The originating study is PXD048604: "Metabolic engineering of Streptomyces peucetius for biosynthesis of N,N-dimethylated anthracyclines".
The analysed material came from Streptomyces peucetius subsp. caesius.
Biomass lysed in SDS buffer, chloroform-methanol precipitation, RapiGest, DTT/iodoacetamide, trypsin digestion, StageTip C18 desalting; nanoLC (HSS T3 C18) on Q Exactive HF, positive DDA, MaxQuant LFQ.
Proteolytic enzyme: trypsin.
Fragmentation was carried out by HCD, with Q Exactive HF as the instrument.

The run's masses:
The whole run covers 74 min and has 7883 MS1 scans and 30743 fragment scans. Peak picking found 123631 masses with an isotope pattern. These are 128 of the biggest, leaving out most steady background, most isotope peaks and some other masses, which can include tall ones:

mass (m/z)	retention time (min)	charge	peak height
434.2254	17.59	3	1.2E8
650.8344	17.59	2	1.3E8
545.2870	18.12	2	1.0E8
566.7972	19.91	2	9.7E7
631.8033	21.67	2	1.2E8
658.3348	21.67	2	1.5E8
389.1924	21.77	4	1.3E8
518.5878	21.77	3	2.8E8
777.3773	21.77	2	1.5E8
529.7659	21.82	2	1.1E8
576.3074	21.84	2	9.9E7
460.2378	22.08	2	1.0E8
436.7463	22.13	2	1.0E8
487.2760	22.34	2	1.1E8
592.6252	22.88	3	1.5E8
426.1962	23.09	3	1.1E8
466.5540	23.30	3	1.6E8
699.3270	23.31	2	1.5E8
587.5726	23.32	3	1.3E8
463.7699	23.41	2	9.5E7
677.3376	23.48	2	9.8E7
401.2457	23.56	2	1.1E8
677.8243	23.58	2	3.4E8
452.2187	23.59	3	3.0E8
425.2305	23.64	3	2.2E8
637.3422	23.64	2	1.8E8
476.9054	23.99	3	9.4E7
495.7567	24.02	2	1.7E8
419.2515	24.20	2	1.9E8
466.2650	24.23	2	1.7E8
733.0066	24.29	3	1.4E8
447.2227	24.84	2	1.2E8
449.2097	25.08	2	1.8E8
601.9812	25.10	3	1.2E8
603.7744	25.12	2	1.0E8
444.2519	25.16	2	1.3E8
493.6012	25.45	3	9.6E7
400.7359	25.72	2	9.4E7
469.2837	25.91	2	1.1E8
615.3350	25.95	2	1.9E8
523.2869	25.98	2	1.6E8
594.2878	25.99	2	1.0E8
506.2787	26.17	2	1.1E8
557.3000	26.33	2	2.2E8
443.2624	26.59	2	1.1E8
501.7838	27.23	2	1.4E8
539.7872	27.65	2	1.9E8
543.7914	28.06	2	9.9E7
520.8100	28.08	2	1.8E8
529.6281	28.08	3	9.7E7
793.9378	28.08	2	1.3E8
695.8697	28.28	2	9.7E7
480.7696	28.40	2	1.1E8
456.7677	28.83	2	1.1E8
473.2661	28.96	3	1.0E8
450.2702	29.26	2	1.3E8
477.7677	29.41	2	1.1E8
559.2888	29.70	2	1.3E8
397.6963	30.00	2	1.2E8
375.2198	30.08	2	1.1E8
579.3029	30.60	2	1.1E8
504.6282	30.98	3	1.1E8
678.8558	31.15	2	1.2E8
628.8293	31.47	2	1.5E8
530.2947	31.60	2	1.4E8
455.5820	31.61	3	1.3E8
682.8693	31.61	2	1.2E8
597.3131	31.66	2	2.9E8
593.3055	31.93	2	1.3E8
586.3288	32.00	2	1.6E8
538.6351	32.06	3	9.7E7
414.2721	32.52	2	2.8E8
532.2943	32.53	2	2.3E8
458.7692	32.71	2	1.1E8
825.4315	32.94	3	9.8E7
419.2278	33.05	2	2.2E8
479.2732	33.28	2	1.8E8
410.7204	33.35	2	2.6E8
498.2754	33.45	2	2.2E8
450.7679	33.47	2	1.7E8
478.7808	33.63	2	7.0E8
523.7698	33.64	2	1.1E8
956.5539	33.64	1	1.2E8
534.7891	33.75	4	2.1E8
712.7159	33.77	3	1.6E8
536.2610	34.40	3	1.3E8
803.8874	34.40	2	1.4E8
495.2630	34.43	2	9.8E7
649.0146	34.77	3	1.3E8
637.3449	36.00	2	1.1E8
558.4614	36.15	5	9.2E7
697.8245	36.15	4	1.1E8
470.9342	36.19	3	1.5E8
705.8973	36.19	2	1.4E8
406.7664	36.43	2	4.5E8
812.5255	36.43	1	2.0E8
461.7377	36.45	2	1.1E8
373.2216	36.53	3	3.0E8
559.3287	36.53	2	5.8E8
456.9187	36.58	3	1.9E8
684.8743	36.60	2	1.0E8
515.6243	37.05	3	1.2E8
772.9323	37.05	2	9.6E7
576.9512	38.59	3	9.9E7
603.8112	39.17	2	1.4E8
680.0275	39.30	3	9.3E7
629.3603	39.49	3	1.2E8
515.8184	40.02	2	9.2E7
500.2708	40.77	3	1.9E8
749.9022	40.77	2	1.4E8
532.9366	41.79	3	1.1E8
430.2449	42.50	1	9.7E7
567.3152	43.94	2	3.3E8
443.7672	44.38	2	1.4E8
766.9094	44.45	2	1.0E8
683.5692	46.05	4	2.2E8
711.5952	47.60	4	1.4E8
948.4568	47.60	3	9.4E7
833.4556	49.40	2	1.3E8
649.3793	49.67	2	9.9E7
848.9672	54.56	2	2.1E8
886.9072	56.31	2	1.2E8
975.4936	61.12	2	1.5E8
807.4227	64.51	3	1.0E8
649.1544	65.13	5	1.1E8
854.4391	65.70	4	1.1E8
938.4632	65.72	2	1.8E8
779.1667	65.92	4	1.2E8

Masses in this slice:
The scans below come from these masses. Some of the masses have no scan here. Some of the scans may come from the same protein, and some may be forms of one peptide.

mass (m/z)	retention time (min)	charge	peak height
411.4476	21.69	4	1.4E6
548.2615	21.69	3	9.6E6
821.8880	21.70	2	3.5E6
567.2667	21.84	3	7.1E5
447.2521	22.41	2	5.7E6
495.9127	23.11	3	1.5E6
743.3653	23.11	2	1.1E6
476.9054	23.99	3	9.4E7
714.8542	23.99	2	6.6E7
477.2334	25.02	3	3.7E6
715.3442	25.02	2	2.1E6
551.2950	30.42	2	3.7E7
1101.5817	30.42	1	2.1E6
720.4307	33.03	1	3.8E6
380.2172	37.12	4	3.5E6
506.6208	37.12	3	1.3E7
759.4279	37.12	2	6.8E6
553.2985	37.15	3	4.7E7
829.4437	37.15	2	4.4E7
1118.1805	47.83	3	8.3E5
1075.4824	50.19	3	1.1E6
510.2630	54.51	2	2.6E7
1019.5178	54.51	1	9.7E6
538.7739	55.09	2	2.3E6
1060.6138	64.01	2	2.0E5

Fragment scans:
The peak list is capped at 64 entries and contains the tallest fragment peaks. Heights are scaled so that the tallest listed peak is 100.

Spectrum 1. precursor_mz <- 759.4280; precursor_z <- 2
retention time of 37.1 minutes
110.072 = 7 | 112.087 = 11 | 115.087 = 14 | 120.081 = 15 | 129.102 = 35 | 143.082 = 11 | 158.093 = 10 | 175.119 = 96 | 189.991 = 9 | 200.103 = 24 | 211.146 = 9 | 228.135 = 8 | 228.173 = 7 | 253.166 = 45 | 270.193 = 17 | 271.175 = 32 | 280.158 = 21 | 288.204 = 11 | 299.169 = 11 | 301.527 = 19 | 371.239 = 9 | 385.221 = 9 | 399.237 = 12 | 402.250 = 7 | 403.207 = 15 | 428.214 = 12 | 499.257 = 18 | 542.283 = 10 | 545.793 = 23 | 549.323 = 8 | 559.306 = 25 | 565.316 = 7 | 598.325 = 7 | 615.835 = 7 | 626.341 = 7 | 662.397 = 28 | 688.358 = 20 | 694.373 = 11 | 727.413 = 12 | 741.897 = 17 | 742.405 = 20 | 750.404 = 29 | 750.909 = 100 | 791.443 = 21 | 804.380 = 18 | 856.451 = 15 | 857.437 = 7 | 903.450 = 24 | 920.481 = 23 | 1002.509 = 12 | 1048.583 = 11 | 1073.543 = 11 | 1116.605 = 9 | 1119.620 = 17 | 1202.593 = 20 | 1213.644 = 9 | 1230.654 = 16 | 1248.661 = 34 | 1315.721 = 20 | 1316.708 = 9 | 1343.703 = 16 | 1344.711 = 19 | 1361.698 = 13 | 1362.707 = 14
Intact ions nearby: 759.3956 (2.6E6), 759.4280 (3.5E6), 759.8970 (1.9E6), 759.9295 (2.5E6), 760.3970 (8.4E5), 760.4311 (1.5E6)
Assigned peaks: y1+ = 175.119; y2+ = 288.204; y3+ = 402.250; y4+ = 549.323; y5+ = 662.397; y6+ = 791.443; y7+ = 920.481; y8+ = 1048.583; y9+ = 1119.620; y10+ = 1248.661; b2+ = 270.193; b3+ = 399.237; b6+ = 727.413; b7+ = 856.451; b9+ = 1116.605; b10+ = 1230.654; b10++ = 615.835; y1-NH3+ = 158.093; y2-NH3+ = 271.175; y3-NH3+ = 385.221; y7-NH3+ = 903.450; y11-NH3++ = 694.373; b2-NH3+ = 253.166; a3+ = 371.239; precursor-NH3++ = 750.909; internal NL = 228.135; imm. R-NH3 = 112.087; imm. F = 120.081
Peptide matches:
1. LREAKEELFNLR | 99%
Source protein: Large ribosomal subunit protein uL29 (rpmC, A0ABY6IA89)
Probably co-isolated: AAGVEAVVFDRGGNR, 2+, precursor 759.40. Ions: b2+ = 143.082; b3+ = 200.103; y4+ = 403.207; b5+ = 428.214; b6+ = 499.257; y5+ = 559.306; b7+ = 598.325

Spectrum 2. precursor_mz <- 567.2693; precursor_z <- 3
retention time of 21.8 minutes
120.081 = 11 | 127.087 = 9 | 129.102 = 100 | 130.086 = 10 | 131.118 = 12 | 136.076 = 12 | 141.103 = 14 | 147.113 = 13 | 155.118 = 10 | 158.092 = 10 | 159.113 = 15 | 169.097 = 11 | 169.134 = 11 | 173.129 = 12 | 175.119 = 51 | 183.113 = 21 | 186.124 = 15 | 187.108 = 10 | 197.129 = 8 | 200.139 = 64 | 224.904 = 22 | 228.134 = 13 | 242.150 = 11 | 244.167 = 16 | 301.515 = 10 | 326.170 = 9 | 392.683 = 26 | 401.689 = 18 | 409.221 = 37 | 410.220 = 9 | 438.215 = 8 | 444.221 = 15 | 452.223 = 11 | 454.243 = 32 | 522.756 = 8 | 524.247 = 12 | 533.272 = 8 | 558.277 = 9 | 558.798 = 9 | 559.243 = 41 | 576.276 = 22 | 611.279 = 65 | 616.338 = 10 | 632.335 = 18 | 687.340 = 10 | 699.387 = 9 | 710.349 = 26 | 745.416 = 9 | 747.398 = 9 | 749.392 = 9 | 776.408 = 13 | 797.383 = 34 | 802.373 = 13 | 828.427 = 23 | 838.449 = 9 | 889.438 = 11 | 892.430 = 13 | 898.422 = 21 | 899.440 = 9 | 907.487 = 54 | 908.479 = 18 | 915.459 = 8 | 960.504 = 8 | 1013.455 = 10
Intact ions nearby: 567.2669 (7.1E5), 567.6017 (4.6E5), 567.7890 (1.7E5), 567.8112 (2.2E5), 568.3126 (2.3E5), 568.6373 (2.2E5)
Assigned peaks: y1+ = 175.119; y3+ = 409.221; y4+ = 524.247; y5+ = 611.279; y6+ = 710.349; y7+ = 797.383; y8+ = 898.422; y9+ = 1013.455; b2++ = 158.092; b3+ = 444.221; b4+ = 559.243; b5+ = 687.340; b6+ = 802.373; b6++ = 401.689; b6-H2O++ = 392.683; imm. F = 120.081
Peptide matches:
1. (cam)-RTEDKDTSVSDSFR | 55%
2. RTE(cam)DKDTSVSDSFR | 15%

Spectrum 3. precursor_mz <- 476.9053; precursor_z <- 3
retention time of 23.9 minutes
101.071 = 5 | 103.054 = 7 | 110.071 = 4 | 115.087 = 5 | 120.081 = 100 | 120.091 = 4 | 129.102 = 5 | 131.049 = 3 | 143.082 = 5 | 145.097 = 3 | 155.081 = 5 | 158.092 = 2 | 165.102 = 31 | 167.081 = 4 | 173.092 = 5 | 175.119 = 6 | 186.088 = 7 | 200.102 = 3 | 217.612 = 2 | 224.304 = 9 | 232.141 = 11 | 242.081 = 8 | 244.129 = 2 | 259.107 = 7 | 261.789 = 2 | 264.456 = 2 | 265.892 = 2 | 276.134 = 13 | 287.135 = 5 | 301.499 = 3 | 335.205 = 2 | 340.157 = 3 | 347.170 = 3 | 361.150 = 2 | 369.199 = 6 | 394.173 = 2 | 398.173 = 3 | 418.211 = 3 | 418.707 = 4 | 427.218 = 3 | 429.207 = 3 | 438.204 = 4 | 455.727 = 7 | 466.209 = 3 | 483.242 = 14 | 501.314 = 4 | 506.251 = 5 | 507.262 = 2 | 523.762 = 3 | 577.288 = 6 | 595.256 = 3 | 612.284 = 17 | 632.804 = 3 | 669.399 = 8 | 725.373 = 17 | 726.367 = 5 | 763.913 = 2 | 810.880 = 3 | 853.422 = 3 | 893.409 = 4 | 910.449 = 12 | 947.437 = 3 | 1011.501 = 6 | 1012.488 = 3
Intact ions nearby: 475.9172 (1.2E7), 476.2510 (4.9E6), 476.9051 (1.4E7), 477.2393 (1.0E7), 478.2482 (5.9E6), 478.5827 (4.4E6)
Assigned peaks: y1+ = 175.119; y2+ = 232.141; y3+ = 369.199; y4+ = 483.242; y5+ = 612.284; y6+ = 725.373; y7+ = 853.422; y7++ = 427.218; y8+ = 910.449; y8++ = 455.727; y9+ = 1011.501; y9++ = 506.251; y11++ = 577.288; b2+ = 276.134; b3+ = 347.170; b4+ = 418.211; y1-NH3+ = 158.092; y5-NH3+ = 595.256; y7-NH3++ = 418.707; y12-NH3++ = 632.804; b2-NH3+ = 259.107; internal AA-CO = 115.087; internal AA = 143.082; internal AT-CO = 145.097; internal AT-H2O = 155.081; internal AT = 173.092; internal GQ = 186.088; internal QA = 200.102; internal AAT = 244.129; internal TGQ = 287.135; imm. Q = 101.071; imm. H = 110.071; imm. F = 120.081
Peptide matches:
1. FQAATGQLENHGR | 99%
Source protein: Large ribosomal subunit protein uL29 (rpmC, A0ABY6IA89)

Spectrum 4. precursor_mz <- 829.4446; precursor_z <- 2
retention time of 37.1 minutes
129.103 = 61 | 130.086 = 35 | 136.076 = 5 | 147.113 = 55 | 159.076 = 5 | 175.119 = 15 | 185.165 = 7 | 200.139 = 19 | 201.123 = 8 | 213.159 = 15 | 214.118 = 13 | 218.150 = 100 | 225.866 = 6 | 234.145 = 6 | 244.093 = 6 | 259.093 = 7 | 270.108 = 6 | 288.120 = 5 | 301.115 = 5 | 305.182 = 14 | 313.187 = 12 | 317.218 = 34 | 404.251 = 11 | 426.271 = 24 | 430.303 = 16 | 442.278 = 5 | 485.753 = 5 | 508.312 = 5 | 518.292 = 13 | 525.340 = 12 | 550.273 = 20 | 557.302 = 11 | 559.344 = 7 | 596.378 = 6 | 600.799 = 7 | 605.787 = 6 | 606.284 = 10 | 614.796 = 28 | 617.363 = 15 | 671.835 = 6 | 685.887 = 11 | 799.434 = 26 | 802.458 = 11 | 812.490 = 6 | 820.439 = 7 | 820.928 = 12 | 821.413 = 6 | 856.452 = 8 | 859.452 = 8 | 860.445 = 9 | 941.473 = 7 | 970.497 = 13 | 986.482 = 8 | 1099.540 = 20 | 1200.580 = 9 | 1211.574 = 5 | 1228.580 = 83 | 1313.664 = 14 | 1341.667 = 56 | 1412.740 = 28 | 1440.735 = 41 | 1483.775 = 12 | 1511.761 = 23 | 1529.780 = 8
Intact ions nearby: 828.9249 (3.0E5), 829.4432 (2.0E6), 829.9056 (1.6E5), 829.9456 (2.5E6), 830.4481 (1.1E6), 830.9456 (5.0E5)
Assigned peaks: y1+ = 147.113; y2+ = 218.150; y3+ = 317.218; y4+ = 430.303; y5+ = 559.344; y8+ = 859.452; y12++ = 685.887; b2+ = 159.076; b3+ = 288.120; b5+ = 557.302; b7+ = 799.434; b8+ = 856.452; b9+ = 970.497; b9++ = 485.753; b10+ = 1099.540; b10++ = 550.273; b11+ = 1228.580; b11++ = 614.796; b12+ = 1341.667; b13+ = 1440.735; b14+ = 1511.761; y1-H2O+ = 129.103; y1-NH3+ = 130.086; y2-H2O+ = 200.139; y2-NH3+ = 201.123; b3-H2O+ = 270.108; b11-H2O++ = 605.787; b11-NH3++ = 606.284; a11+ = 1200.580; a12+ = 1313.664; a13+ = 1412.740; a14+ = 1483.775; precursor-H2O++ = 820.439; precursor-NH3++ = 820.928; internal LV-CO = 185.165; internal LV = 213.159; internal NE = 244.093; internal EE = 259.093; internal GNE = 301.115
Peptide matches:
1. ASELRELGNEELVAK | 99%
Source protein: Large ribosomal subunit protein uL29 (rpmC, A0ABY6IA89)

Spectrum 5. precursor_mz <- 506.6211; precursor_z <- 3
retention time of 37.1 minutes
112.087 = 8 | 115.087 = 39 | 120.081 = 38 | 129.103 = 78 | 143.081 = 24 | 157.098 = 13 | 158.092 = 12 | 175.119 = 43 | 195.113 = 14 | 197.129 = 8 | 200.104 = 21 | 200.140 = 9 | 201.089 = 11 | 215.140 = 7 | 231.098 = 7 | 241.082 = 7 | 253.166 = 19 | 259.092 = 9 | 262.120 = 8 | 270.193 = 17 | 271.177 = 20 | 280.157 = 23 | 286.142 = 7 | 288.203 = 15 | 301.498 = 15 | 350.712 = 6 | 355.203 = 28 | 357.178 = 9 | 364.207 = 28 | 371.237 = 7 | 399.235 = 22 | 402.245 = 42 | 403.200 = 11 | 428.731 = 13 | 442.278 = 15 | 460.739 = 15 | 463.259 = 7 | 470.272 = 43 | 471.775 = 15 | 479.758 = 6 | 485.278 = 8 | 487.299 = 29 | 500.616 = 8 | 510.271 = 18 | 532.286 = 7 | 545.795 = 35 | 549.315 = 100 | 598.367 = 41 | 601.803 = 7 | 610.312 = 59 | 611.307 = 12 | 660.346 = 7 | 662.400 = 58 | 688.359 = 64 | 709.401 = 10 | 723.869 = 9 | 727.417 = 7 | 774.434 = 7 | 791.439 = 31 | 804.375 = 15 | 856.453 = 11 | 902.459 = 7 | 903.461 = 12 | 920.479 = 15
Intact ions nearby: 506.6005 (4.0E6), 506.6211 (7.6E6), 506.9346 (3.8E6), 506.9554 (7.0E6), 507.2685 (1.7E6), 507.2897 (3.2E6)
The same neutral mass as scan 1, at another charge and at about the same time. The peaks in common include scan 1's b7+, y1+, y2+, y3+, y4+, y5+, y6+ and y7+.
Assigned peaks: y1+ = 175.119; y2+ = 288.203; y3+ = 402.245; y4+ = 549.315; y5+ = 662.400; y6+ = 791.439; y7+ = 920.479; b2+ = 270.193; b3+ = 399.235; b4+ = 470.272; b5+ = 598.367; b6+ = 727.417; b6++ = 364.207; b7+ = 856.453; b7++ = 428.731; b8++ = 485.278; y1-NH3+ = 158.092; y2-NH3+ = 271.177; y4-NH3+ = 532.286; y7-NH3+ = 903.461; b2-NH3+ = 253.166; b6-H2O+ = 709.401; b6-H2O++ = 355.203; a3+ = 371.237; a4+ = 442.278; precursor-H2O+++ = 500.616; internal AK = 200.140; internal EA = 201.089; internal EE-CO = 231.098; internal EE-H2O = 241.082; internal EE = 259.092; internal FN = 262.120; imm. R-NH3 = 112.087; imm. F = 120.081
Peptide matches:
1. LREAKEELFNLR | 99%
Source protein: Large ribosomal subunit protein uL29 (rpmC, A0ABY6IA89)

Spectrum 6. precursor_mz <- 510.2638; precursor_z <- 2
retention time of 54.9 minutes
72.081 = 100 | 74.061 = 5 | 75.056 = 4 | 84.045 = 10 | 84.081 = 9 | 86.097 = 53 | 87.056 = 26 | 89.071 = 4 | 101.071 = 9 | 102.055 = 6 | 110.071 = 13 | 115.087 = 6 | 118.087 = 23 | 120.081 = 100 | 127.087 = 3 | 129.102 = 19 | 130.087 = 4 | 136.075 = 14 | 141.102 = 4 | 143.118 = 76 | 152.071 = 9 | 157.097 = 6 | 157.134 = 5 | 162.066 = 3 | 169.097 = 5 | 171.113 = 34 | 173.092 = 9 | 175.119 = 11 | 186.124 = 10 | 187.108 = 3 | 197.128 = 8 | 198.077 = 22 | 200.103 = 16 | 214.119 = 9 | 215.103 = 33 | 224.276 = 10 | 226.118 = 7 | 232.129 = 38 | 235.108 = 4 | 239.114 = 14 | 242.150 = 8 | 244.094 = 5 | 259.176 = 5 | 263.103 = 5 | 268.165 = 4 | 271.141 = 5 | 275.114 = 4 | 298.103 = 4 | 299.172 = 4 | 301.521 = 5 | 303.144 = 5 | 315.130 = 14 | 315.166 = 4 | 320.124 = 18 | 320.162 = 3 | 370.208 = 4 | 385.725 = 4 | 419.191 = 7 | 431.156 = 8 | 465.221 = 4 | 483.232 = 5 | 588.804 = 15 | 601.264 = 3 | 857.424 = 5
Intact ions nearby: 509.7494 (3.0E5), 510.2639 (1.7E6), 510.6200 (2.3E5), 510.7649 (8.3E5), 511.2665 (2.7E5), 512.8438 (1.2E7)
Assigned peaks: y1+ = 118.087; y2+ = 232.129; b2+ = 171.113; b3+ = 242.150; b4+ = 370.208; y2-H2O+ = 214.119; y2-NH3+ = 215.103; a2+ = 143.118; internal GV-CO = 129.102; internal GV = 157.097; internal AQ = 200.103; internal DF-CO = 235.108; internal QD = 244.094; internal DF = 263.103; internal GVN = 271.141; internal AQD = 315.130; internal DFG = 320.124; internal DFGV = 419.191; imm. V = 72.081; imm. Q-NH3 = 84.045; imm. L/I = 86.097; imm. N = 87.056; imm. Q = 101.071; imm. F = 120.081
Peptide matches:
1. GIAQDFGVNV | 99%
Source protein: TerD family protein (OGH68_10700, A0ABY6I829)

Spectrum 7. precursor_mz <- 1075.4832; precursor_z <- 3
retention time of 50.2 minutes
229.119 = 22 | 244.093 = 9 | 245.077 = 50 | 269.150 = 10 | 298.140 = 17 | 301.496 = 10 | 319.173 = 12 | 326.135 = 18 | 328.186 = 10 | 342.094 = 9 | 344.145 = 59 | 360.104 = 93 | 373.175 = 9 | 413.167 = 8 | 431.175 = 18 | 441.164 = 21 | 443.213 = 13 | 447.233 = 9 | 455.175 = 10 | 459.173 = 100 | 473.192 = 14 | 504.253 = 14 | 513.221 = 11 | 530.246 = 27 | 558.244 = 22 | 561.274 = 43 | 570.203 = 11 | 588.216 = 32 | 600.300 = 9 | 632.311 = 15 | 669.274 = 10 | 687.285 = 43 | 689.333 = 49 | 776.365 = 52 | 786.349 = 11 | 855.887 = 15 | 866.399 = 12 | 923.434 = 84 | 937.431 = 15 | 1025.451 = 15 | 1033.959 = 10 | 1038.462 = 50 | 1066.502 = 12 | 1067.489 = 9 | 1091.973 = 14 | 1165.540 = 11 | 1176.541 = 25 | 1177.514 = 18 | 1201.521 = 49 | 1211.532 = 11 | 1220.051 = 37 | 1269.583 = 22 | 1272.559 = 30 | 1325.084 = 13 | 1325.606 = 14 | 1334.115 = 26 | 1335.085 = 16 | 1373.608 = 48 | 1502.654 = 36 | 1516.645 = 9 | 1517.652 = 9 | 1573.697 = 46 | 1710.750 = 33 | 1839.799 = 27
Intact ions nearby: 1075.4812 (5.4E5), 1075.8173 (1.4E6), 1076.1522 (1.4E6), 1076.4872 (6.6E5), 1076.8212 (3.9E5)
Assigned peaks: y3+ = 319.173; y5+ = 447.233; y6+ = 504.253; y7+ = 561.274; y8+ = 632.311; y9+ = 689.333; y10+ = 776.365; y11+ = 923.434; y12+ = 1038.462; y13+ = 1201.521; y14+ = 1272.559; y15+ = 1373.608; y16+ = 1502.654; y17+ = 1573.697; y18+ = 1710.750; y18++ = 855.887; y19+ = 1839.799; y21++ = 1033.959; y24++ = 1176.541; y25++ = 1220.051; y26++ = 1269.583; y27++ = 1334.115; b3+ = 344.145; b4+ = 459.173; b5+ = 558.244; b6+ = 687.285; b7+ = 786.349; y21-NH3++ = 1025.451; y25-NH3++ = 1211.532; y27-H2O++ = 1325.084; y27-NH3++ = 1325.606; b3-H2O+ = 326.135; b4-H2O+ = 441.164; b6-H2O+ = 669.274; b31-H2O++ = 1516.645; a4+ = 431.175; a5+ = 530.246; internal VE = 229.119; internal DQ = 244.093; internal DE = 245.077; internal VEV = 328.186; internal DED-H2O = 342.094; internal DED = 360.104; internal EVSG = 373.175; internal DVEV = 443.213; internal EDVE = 473.192
Peptide matches:
1. VDEDVEVSGIDQVEHAETAYDFSGAGGGAGSR | 99%
Source protein: Ammonium transporter (OGH68_26500, A0ABY6IFH4)

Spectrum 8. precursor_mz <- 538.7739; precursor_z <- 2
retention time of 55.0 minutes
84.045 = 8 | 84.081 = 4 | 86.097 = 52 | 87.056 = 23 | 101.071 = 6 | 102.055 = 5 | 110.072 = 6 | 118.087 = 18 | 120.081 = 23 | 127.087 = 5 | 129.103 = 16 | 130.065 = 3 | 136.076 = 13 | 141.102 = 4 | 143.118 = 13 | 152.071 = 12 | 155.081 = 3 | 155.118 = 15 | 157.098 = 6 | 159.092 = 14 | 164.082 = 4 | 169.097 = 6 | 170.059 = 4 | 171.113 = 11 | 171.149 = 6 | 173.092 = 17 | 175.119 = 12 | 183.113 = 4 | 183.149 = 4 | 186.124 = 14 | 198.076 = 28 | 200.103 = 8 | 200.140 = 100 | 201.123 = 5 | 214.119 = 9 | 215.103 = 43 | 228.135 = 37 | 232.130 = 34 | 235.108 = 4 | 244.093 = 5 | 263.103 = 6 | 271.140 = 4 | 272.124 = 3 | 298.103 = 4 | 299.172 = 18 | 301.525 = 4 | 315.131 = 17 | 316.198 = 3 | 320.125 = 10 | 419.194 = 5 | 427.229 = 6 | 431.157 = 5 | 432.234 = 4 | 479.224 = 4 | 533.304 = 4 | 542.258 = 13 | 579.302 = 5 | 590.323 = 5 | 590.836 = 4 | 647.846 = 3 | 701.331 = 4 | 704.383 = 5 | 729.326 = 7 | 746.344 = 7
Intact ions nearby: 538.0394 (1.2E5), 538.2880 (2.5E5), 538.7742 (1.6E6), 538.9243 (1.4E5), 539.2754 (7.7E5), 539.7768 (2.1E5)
Compared with scan 6, this peptide measures about 57.02 Da heavier. Recurring here: scan 6's y1+ and y2+. Moved by the same mass: scan 6's b2+ to 228.135, b3+ to 299.172, b4+ to 427.229.
Assigned peaks: y1+ = 118.087; y2+ = 232.130; b2+ = 228.135; b3+ = 299.172; b4+ = 427.229; b5+ = 542.258; b7+ = 746.344; y2-H2O+ = 214.119; y2-NH3+ = 215.103; b7-NH3+ = 729.326; a1+ = 87.056; a2+ = 200.140; internal GV-CO = 129.103; internal GV = 157.098; internal AQ = 200.103; internal DF-CO = 235.108; internal QD = 244.093; internal DF = 263.103; internal GVN = 271.140; internal AQD = 315.131; internal DFG = 320.125; internal DFGV = 419.194; imm. Q-NH3 = 84.045; imm. L/I = 86.097; imm. Q = 101.071; imm. F = 120.081
Peptide matches:
1. (cam)-GIAQDFGVNV | 75%
Source protein: TerD family protein (OGH68_10700, A0ABY6I829), if the peptide is right

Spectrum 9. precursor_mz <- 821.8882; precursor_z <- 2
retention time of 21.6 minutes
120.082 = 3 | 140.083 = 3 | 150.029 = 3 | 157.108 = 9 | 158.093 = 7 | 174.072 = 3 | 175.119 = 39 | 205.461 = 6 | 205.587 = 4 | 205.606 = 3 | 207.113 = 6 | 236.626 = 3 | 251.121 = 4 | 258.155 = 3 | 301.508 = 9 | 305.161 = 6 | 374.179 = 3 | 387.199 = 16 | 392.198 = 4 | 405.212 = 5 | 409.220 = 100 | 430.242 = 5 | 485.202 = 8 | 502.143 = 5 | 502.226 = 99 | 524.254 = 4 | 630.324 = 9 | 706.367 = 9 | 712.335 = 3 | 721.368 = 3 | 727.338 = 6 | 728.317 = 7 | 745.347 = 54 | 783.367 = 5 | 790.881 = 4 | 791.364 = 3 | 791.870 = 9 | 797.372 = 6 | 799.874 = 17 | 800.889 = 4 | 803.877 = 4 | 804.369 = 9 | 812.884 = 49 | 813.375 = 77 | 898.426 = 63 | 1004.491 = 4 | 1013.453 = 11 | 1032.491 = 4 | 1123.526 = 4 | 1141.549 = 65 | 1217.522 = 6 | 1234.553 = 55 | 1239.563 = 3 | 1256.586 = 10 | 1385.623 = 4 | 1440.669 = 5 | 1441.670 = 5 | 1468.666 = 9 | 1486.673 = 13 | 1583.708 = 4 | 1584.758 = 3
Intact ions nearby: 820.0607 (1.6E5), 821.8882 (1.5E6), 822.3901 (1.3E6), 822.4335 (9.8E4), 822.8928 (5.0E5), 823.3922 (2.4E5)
Assigned peaks: y1+ = 175.119; y3+ = 409.220; y4+ = 524.254; y7+ = 797.372; y8+ = 898.426; y9+ = 1013.453; y10+ = 1141.549; y11+ = 1256.586; y12+ = 1385.623; y13+ = 1486.673; b2+ = 258.155; b3+ = 387.199; b4+ = 502.226; b5+ = 630.324; b6+ = 745.347; b9+ = 1032.491; b11+ = 1234.553; b13+ = 1468.666; y1-H2O+ = 157.108; y1-NH3+ = 158.093; y2-NH3+ = 305.161; y3-NH3+ = 392.198; y10-H2O+ = 1123.526; y11-NH3+ = 1239.563; b4-NH3+ = 485.202; b6-H2O+ = 727.338; b6-NH3+ = 728.317; b11-NH3+ = 1217.522; a13+ = 1440.669; precursor-H2O++ = 812.884; precursor-NH3++ = 813.375; imm. F = 120.082; a13+ isotope = 1441.670
Peptide matches:
1. RTEDKDTSVSDSFR | 99%

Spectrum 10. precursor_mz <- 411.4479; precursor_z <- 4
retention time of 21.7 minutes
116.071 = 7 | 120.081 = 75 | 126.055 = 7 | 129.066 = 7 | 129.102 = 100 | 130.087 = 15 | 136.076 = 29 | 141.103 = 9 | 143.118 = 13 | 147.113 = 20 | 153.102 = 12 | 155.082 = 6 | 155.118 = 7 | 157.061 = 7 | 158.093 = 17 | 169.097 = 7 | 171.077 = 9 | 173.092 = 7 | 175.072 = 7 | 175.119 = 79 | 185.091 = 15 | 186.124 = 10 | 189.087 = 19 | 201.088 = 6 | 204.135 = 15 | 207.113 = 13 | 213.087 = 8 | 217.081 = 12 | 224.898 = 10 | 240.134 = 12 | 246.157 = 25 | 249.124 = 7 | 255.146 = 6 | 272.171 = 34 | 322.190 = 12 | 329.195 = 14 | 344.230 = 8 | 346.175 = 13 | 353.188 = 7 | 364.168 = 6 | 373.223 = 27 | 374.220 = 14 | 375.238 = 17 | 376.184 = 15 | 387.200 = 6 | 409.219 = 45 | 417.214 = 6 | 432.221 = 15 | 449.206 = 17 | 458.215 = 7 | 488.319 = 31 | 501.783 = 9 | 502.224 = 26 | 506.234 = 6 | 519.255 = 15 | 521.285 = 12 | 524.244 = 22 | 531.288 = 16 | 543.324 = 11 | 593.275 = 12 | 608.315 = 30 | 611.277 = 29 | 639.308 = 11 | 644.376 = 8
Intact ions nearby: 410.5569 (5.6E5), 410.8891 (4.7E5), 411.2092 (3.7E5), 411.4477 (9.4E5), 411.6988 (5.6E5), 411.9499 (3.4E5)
The same neutral mass as scan 9, at another charge and at about the same time. Shared peaks include that scan's b3+, b4+, y1+, y3+ and y4+.
Assigned peaks: y1+ = 175.119; y2+ = 322.190; y3+ = 409.219; y4+ = 524.244; y5+ = 611.277; b3+ = 387.200; b4+ = 502.224; b6+++ = 249.124; y1-NH3+ = 158.093; y4-H2O+ = 506.234; y5-H2O+ = 593.275; b6-H2O++ = 364.168; b8-H2O++ = 458.215; imm. F = 120.081
Peptide matches:
1. RTEDKDTSVSDSFR | 99%

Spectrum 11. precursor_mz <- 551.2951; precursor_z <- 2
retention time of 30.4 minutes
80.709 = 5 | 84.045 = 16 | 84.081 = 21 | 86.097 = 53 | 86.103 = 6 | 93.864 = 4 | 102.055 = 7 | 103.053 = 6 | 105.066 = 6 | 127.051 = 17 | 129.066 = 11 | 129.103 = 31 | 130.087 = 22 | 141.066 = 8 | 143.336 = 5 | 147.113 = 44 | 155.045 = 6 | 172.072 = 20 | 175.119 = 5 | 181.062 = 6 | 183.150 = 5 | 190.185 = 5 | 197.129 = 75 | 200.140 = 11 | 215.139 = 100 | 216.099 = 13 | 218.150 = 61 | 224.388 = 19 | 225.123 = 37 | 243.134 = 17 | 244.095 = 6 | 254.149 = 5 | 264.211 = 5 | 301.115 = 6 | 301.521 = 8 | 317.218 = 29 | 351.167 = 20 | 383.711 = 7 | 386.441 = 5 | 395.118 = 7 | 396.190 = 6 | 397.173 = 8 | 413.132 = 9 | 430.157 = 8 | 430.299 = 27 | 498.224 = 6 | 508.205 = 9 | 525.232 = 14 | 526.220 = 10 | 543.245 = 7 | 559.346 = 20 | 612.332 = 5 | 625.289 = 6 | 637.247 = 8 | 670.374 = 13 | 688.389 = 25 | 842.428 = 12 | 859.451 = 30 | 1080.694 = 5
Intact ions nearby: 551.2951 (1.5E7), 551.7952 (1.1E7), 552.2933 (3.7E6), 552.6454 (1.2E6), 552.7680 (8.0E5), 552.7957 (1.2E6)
Compared with scan 4, this peptide measures about 556.30 Da lighter. Recurring here: scan 4's y1+, y2+, y3+, y4+, y5+ and y8+. Moved by the same mass: scan 4's b7+ to 243.134 (b2+ here), b10+ to 543.245 (b5+ here).
Assigned peaks: y1+ = 147.113; y2+ = 218.150; y3+ = 317.218; y4+ = 430.299; y5+ = 559.346; y6+ = 688.389; y8+ = 859.451; b2+ = 243.134; b5+ = 543.245; y1-H2O+ = 129.103; y1-NH3+ = 130.087; y2-H2O+ = 200.140; y6-H2O+ = 670.374; y8-NH3+ = 842.428; b2-H2O+ = 225.123; b4-H2O+ = 396.190; b4-NH3+ = 397.173; b5-H2O+ = 525.232; b5-NH3+ = 526.220; a1+ = 102.055; a2+ = 215.139; internal GN = 172.072; internal NE-CO = 216.099; internal NE = 244.095; internal GNE = 301.115; internal GNEE = 430.157; imm. E-H2O = 84.045; imm. K-NH3 = 84.081; imm. L/I = 86.097
Peptide matches:
1. ELGNEELVAK | 99%
Source protein: Large ribosomal subunit protein uL29 (rpmC, A0ABY6IA89)

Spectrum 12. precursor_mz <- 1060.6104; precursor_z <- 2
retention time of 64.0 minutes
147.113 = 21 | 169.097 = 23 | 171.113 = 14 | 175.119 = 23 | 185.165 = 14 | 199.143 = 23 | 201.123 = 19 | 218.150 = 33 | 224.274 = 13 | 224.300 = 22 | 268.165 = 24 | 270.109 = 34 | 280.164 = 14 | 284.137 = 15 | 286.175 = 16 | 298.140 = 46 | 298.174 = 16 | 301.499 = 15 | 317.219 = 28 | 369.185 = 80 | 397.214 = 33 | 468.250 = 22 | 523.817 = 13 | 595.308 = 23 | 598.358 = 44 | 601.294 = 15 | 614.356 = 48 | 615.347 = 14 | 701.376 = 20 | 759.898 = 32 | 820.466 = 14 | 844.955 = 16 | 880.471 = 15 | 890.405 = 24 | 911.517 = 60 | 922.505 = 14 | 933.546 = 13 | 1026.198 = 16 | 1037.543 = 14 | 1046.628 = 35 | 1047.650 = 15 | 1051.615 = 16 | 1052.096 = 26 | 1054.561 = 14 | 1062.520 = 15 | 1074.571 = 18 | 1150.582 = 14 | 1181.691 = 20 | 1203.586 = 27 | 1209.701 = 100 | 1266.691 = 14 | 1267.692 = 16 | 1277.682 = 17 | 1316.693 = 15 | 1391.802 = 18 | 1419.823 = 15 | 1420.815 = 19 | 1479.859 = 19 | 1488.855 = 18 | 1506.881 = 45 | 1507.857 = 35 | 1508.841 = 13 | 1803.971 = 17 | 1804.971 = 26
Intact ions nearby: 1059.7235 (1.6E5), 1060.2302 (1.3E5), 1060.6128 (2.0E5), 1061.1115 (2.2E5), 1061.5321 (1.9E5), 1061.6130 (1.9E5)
Assigned peaks: nothing assigned
Peptide matches: none found

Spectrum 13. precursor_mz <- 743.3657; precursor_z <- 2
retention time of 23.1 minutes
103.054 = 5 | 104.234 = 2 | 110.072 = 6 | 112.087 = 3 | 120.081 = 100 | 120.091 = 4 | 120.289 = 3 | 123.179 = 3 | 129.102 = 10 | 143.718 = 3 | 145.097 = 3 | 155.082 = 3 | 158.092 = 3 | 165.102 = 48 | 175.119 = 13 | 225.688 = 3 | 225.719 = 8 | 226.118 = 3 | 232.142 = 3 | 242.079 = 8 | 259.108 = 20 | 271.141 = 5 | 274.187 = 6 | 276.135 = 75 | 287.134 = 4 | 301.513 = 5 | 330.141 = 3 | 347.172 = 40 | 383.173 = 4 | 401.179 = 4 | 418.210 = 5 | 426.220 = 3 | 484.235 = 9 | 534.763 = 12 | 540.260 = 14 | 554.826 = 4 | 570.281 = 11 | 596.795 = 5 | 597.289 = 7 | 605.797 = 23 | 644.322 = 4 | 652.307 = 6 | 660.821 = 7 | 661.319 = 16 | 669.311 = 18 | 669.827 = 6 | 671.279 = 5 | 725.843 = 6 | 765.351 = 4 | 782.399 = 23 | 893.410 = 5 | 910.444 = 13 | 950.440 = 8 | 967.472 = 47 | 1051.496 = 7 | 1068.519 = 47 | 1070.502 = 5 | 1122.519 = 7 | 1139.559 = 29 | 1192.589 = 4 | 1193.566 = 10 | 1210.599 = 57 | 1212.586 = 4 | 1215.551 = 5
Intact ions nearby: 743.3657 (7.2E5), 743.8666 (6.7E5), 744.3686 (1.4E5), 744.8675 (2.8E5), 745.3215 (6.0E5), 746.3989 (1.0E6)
Against scan 3, the neutral mass is about 57.02 Da heavier. The peaks in common include scan 3's b2+, b3+, b4+, y1+ and y2+. Shifted by that mass: that scan's y3+ to 426.220, y4+ to 540.260, y5+ to 669.311, y6+ to 782.399, y7+ to 910.444.
Assigned peaks: y1+ = 175.119; y2+ = 232.142; y3+ = 426.220; y4+ = 540.260; y5+ = 669.311; y6+ = 782.399; y7+ = 910.444; y8+ = 967.472; y8++ = 484.235; y9+ = 1068.519; y9++ = 534.763; y10+ = 1139.559; y10++ = 570.281; y11+ = 1210.599; y11++ = 605.797; y12++ = 669.827; b2+ = 276.135; b3+ = 347.172; b4+ = 418.210; y1-NH3+ = 158.092; y6-NH3+ = 765.351; y7-NH3+ = 893.410; y8-NH3+ = 950.440; y9-NH3+ = 1051.496; y10-NH3+ = 1122.519; y11-H2O+ = 1192.589; y11-NH3+ = 1193.566; y11-H2O++ = 596.795; y11-NH3++ = 597.289; y12-H2O++ = 660.821; y12-NH3++ = 661.319; b2-NH3+ = 259.108; b3-NH3+ = 330.141; b4-NH3+ = 401.179; internal QAA = 271.141; internal TGQ = 287.134; imm. H = 110.072; imm. R-NH3 = 112.087; imm. F = 120.081
Peptide matches:
1. FQAATGQLENH(cam)GR | 90%
Source protein: Large ribosomal subunit protein uL29 (rpmC, A0ABY6IA89)

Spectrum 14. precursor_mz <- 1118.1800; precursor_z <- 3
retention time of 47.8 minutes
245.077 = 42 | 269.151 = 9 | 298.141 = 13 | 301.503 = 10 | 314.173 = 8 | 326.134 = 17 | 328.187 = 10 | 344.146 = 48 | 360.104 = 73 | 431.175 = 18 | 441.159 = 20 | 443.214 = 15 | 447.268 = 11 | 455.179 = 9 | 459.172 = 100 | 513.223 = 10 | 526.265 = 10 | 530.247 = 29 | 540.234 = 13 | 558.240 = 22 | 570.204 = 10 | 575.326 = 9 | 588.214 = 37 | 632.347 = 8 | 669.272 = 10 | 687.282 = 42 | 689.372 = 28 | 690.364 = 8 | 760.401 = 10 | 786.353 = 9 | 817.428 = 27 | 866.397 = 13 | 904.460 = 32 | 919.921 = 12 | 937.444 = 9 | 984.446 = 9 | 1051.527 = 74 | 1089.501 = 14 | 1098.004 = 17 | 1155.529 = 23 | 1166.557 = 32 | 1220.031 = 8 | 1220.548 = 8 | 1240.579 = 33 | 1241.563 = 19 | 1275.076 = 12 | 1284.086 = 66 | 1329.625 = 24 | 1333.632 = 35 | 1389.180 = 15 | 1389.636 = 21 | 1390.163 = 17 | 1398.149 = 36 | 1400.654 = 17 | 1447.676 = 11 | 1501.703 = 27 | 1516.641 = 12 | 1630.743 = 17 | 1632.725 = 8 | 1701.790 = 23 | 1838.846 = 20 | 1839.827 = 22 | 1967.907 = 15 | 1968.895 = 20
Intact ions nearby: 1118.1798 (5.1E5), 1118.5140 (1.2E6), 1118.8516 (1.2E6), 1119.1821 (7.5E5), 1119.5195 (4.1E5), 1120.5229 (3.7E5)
Relative to scan 7, this peptide measures about 128.09 Da heavier. The peaks in common include scan 7's b3+, b4+, b5+, b6+ and b7+. Shifted by that mass: scan 7's y3+ to 447.268 (y4+ here), y5+ to 575.326 (y6+ here), y6+ to 632.347 (y7+ here), y7+ to 689.372 (y8+ here), y8+ to 760.401 (y9+ here).
Assigned peaks: y4+ = 447.268; y6+ = 575.326; y7+ = 632.347; y8+ = 689.372; y9+ = 760.401; y10+ = 817.428; y11+ = 904.460; y12+ = 1051.527; y12++ = 526.265; y13+ = 1166.557; y14+ = 1329.625; y15+ = 1400.654; y16+ = 1501.703; y17+ = 1630.743; y18+ = 1701.790; y19+ = 1838.846; y19++ = 919.921; y20+ = 1967.907; y20++ = 984.446; y22++ = 1098.004; y23++ = 1155.529; y25++ = 1240.579; y26++ = 1284.086; y27++ = 1333.632; y28++ = 1398.149; y29++ = 1447.676; b3+ = 344.146; b4+ = 459.172; b5+ = 558.240; b6+ = 687.282; b7+ = 786.353; y22-NH3++ = 1089.501; y26-H2O++ = 1275.076; y28-NH3++ = 1389.636; b3-H2O+ = 326.134; b4-H2O+ = 441.159; b5-H2O+ = 540.234; b6-H2O+ = 669.272; b31-H2O++ = 1516.641; a4+ = 431.175; a5+ = 530.247; internal DE = 245.077; internal VEV = 328.187; internal DED = 360.104; internal DVEV = 443.214; y20+ isotope = 1968.895
Peptide matches:
1. VDEDVEVSGIDQVEHAETAYDFSGAGGGAGSRK | 99%
Source protein: Ammonium transporter (OGH68_26500, A0ABY6IFH4)

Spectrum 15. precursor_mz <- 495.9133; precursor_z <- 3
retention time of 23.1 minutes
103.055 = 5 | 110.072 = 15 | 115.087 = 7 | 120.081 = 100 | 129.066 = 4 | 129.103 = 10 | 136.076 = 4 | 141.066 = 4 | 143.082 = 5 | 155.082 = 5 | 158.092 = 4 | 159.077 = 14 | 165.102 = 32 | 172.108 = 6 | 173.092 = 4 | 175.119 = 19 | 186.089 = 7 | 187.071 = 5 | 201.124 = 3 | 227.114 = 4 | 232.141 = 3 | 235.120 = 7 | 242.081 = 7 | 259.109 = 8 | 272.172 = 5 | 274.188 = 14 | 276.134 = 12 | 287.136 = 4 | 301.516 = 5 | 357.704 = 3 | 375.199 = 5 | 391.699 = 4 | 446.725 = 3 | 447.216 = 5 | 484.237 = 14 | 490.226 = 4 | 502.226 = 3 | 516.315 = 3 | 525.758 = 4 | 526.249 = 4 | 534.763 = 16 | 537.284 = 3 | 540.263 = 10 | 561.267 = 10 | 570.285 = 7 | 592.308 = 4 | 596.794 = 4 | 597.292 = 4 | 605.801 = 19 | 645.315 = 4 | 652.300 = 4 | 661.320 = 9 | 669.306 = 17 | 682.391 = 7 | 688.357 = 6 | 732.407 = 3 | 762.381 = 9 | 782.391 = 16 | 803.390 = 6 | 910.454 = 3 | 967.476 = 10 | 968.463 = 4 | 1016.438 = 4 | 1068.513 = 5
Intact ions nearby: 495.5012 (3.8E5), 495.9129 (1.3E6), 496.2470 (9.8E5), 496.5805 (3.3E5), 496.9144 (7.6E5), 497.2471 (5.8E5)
Same neutral mass as scan 13, in a different charge state and at about the same time. The peaks in common include scan 13's y6+, y7+, y8+, y8++, y9+, y9++, y10++ and y11++.
Assigned peaks: y1+ = 175.119; y2+ = 232.141; y4+ = 540.263; y5+ = 669.306; y6+ = 782.391; y6++ = 391.699; y7+ = 910.454; y8+ = 967.476; y8++ = 484.237; y9+ = 1068.513; y9++ = 534.763; y10++ = 570.285; y11++ = 605.801; b2+ = 276.134; y1-NH3+ = 158.092; y7-H2O++ = 446.725; y7-NH3++ = 447.216; y9-H2O++ = 525.758; y9-NH3++ = 526.249; y11-H2O++ = 596.794; y11-NH3++ = 597.292; y12-NH3++ = 661.320; b2-NH3+ = 259.109; b5-NH3+ = 502.226; internal AA-CO = 115.087; internal TG-H2O = 141.066; internal AA = 143.082; internal AT-H2O = 155.082; internal TG = 159.077; internal AT = 173.092; internal GQ = 186.089; internal TGQ = 287.136; imm. H = 110.072; imm. F = 120.081
Peptide matches:
1. FQAATGQLENH(cam)GR | 70%
Source protein: Large ribosomal subunit protein uL29 (rpmC, A0ABY6IA89), if the peptide is right

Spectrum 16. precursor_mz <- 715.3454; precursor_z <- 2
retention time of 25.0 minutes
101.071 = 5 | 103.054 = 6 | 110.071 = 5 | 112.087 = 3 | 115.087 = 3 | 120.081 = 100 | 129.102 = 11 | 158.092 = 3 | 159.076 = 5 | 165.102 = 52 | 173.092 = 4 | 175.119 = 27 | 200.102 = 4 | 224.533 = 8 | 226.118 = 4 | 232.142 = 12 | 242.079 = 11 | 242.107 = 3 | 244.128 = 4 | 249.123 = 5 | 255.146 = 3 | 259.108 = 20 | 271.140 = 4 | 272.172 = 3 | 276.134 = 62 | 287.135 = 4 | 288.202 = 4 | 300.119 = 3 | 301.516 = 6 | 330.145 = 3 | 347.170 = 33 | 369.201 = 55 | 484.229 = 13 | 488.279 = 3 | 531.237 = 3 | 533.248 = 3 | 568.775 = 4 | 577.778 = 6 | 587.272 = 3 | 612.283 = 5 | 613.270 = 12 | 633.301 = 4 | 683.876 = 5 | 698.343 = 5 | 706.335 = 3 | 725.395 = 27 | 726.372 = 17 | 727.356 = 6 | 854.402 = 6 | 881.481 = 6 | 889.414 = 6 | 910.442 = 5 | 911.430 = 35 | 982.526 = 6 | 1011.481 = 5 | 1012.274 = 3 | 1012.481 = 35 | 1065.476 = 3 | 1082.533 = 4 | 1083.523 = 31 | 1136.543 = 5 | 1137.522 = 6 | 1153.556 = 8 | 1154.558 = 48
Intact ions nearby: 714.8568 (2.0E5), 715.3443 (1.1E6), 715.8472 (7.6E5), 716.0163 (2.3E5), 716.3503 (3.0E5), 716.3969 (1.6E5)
Relative to scan 3, this peptide measures about 0.98 Da heavier. Shared peaks include scan 3's b2+, b3+, y1+, y2+ and y3+. Moved by the same mass: that scan's y4+ to 484.229, y5+ to 613.270, y7+ to 854.402, y8+ to 911.430, y9+ to 1012.481.
Assigned peaks: y1+ = 175.119; y2+ = 232.142; y3+ = 369.201; y4+ = 484.229; y5+ = 613.270; y7+ = 854.402; y8+ = 911.430; y9+ = 1012.481; y10+ = 1083.523; y11+ = 1154.558; y11++ = 577.778; b2+ = 276.134; b3+ = 347.170; y1-NH3+ = 158.092; y10-H2O++ = 533.248; y11-H2O+ = 1136.543; y11-NH3+ = 1137.522; y11-H2O++ = 568.775; y12-NH3++ = 633.301; b2-NH3+ = 259.108; b3-NH3+ = 330.145; precursor-H2O++ = 706.335; internal TG = 159.076; internal AT = 173.092; internal QA = 200.102; internal AAT-H2O = 226.118; internal AAT = 244.128; internal QAA = 271.140; internal TGQ = 287.135; imm. Q = 101.071; imm. H = 110.071; imm. R-NH3 = 112.087; imm. F = 120.081
Peptide matches:
1. FQAATGQLEN(deam)HGR | 99%
Source protein: Large ribosomal subunit protein uL29 (rpmC, A0ABY6IA89)

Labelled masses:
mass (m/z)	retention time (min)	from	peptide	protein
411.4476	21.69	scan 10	RTEDKDTSVSDSFR	-
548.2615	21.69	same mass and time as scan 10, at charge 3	RTEDKDTSVSDSFR	-
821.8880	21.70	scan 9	RTEDKDTSVSDSFR	-
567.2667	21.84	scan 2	(cam)-RTEDKDTSVSDSFR (uncertain)	-
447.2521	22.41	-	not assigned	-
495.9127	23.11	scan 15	FQAATGQLENH(cam)GR (uncertain)	rpmC, if the peptide is right
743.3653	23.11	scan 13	FQAATGQLENH(cam)GR	rpmC
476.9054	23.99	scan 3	FQAATGQLENHGR	rpmC
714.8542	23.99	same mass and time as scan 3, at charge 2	FQAATGQLENHGR	rpmC
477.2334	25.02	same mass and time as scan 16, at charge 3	FQAATGQLEN(deam)HGR	rpmC
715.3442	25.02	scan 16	FQAATGQLEN(deam)HGR	rpmC
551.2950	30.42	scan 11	ELGNEELVAK	rpmC
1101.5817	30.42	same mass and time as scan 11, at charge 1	ELGNEELVAK	rpmC
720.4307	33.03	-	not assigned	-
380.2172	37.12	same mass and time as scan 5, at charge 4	LREAKEELFNLR	rpmC
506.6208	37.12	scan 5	LREAKEELFNLR	rpmC
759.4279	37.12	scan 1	LREAKEELFNLR	rpmC
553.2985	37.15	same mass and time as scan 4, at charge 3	ASELRELGNEELVAK	rpmC
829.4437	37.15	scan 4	ASELRELGNEELVAK	rpmC
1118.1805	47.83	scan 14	VDEDVEVSGIDQVEHAETAYDFSGAGGGAGSRK	Ammonium transporter (A0ABY6IFH4)
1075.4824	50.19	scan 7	VDEDVEVSGIDQVEHAETAYDFSGAGGGAGSR	Ammonium transporter (A0ABY6IFH4)
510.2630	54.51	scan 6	GIAQDFGVNV	TerD family protein (A0ABY6I829)
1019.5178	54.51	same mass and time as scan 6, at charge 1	GIAQDFGVNV	TerD family protein (A0ABY6I829)
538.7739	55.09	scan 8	(cam)-GIAQDFGVNV (uncertain)	TerD family protein (A0ABY6I829), if the peptide is right
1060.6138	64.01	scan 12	not assigned	-

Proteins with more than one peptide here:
- Scans 1, 3, 4, 5, 11, 13 and 16: 4 peptides of Large ribosomal subunit protein uL29 (rpmC, A0ABY6IA89). These scans cover residues 7-46 of its 74 residues. Scan 15 may belong here too.
- Scans 7 and 14: 2 peptides of Ammonium transporter (OGH68_26500, A0ABY6IFH4). These scans cover residues 400-432 of its 452 residues.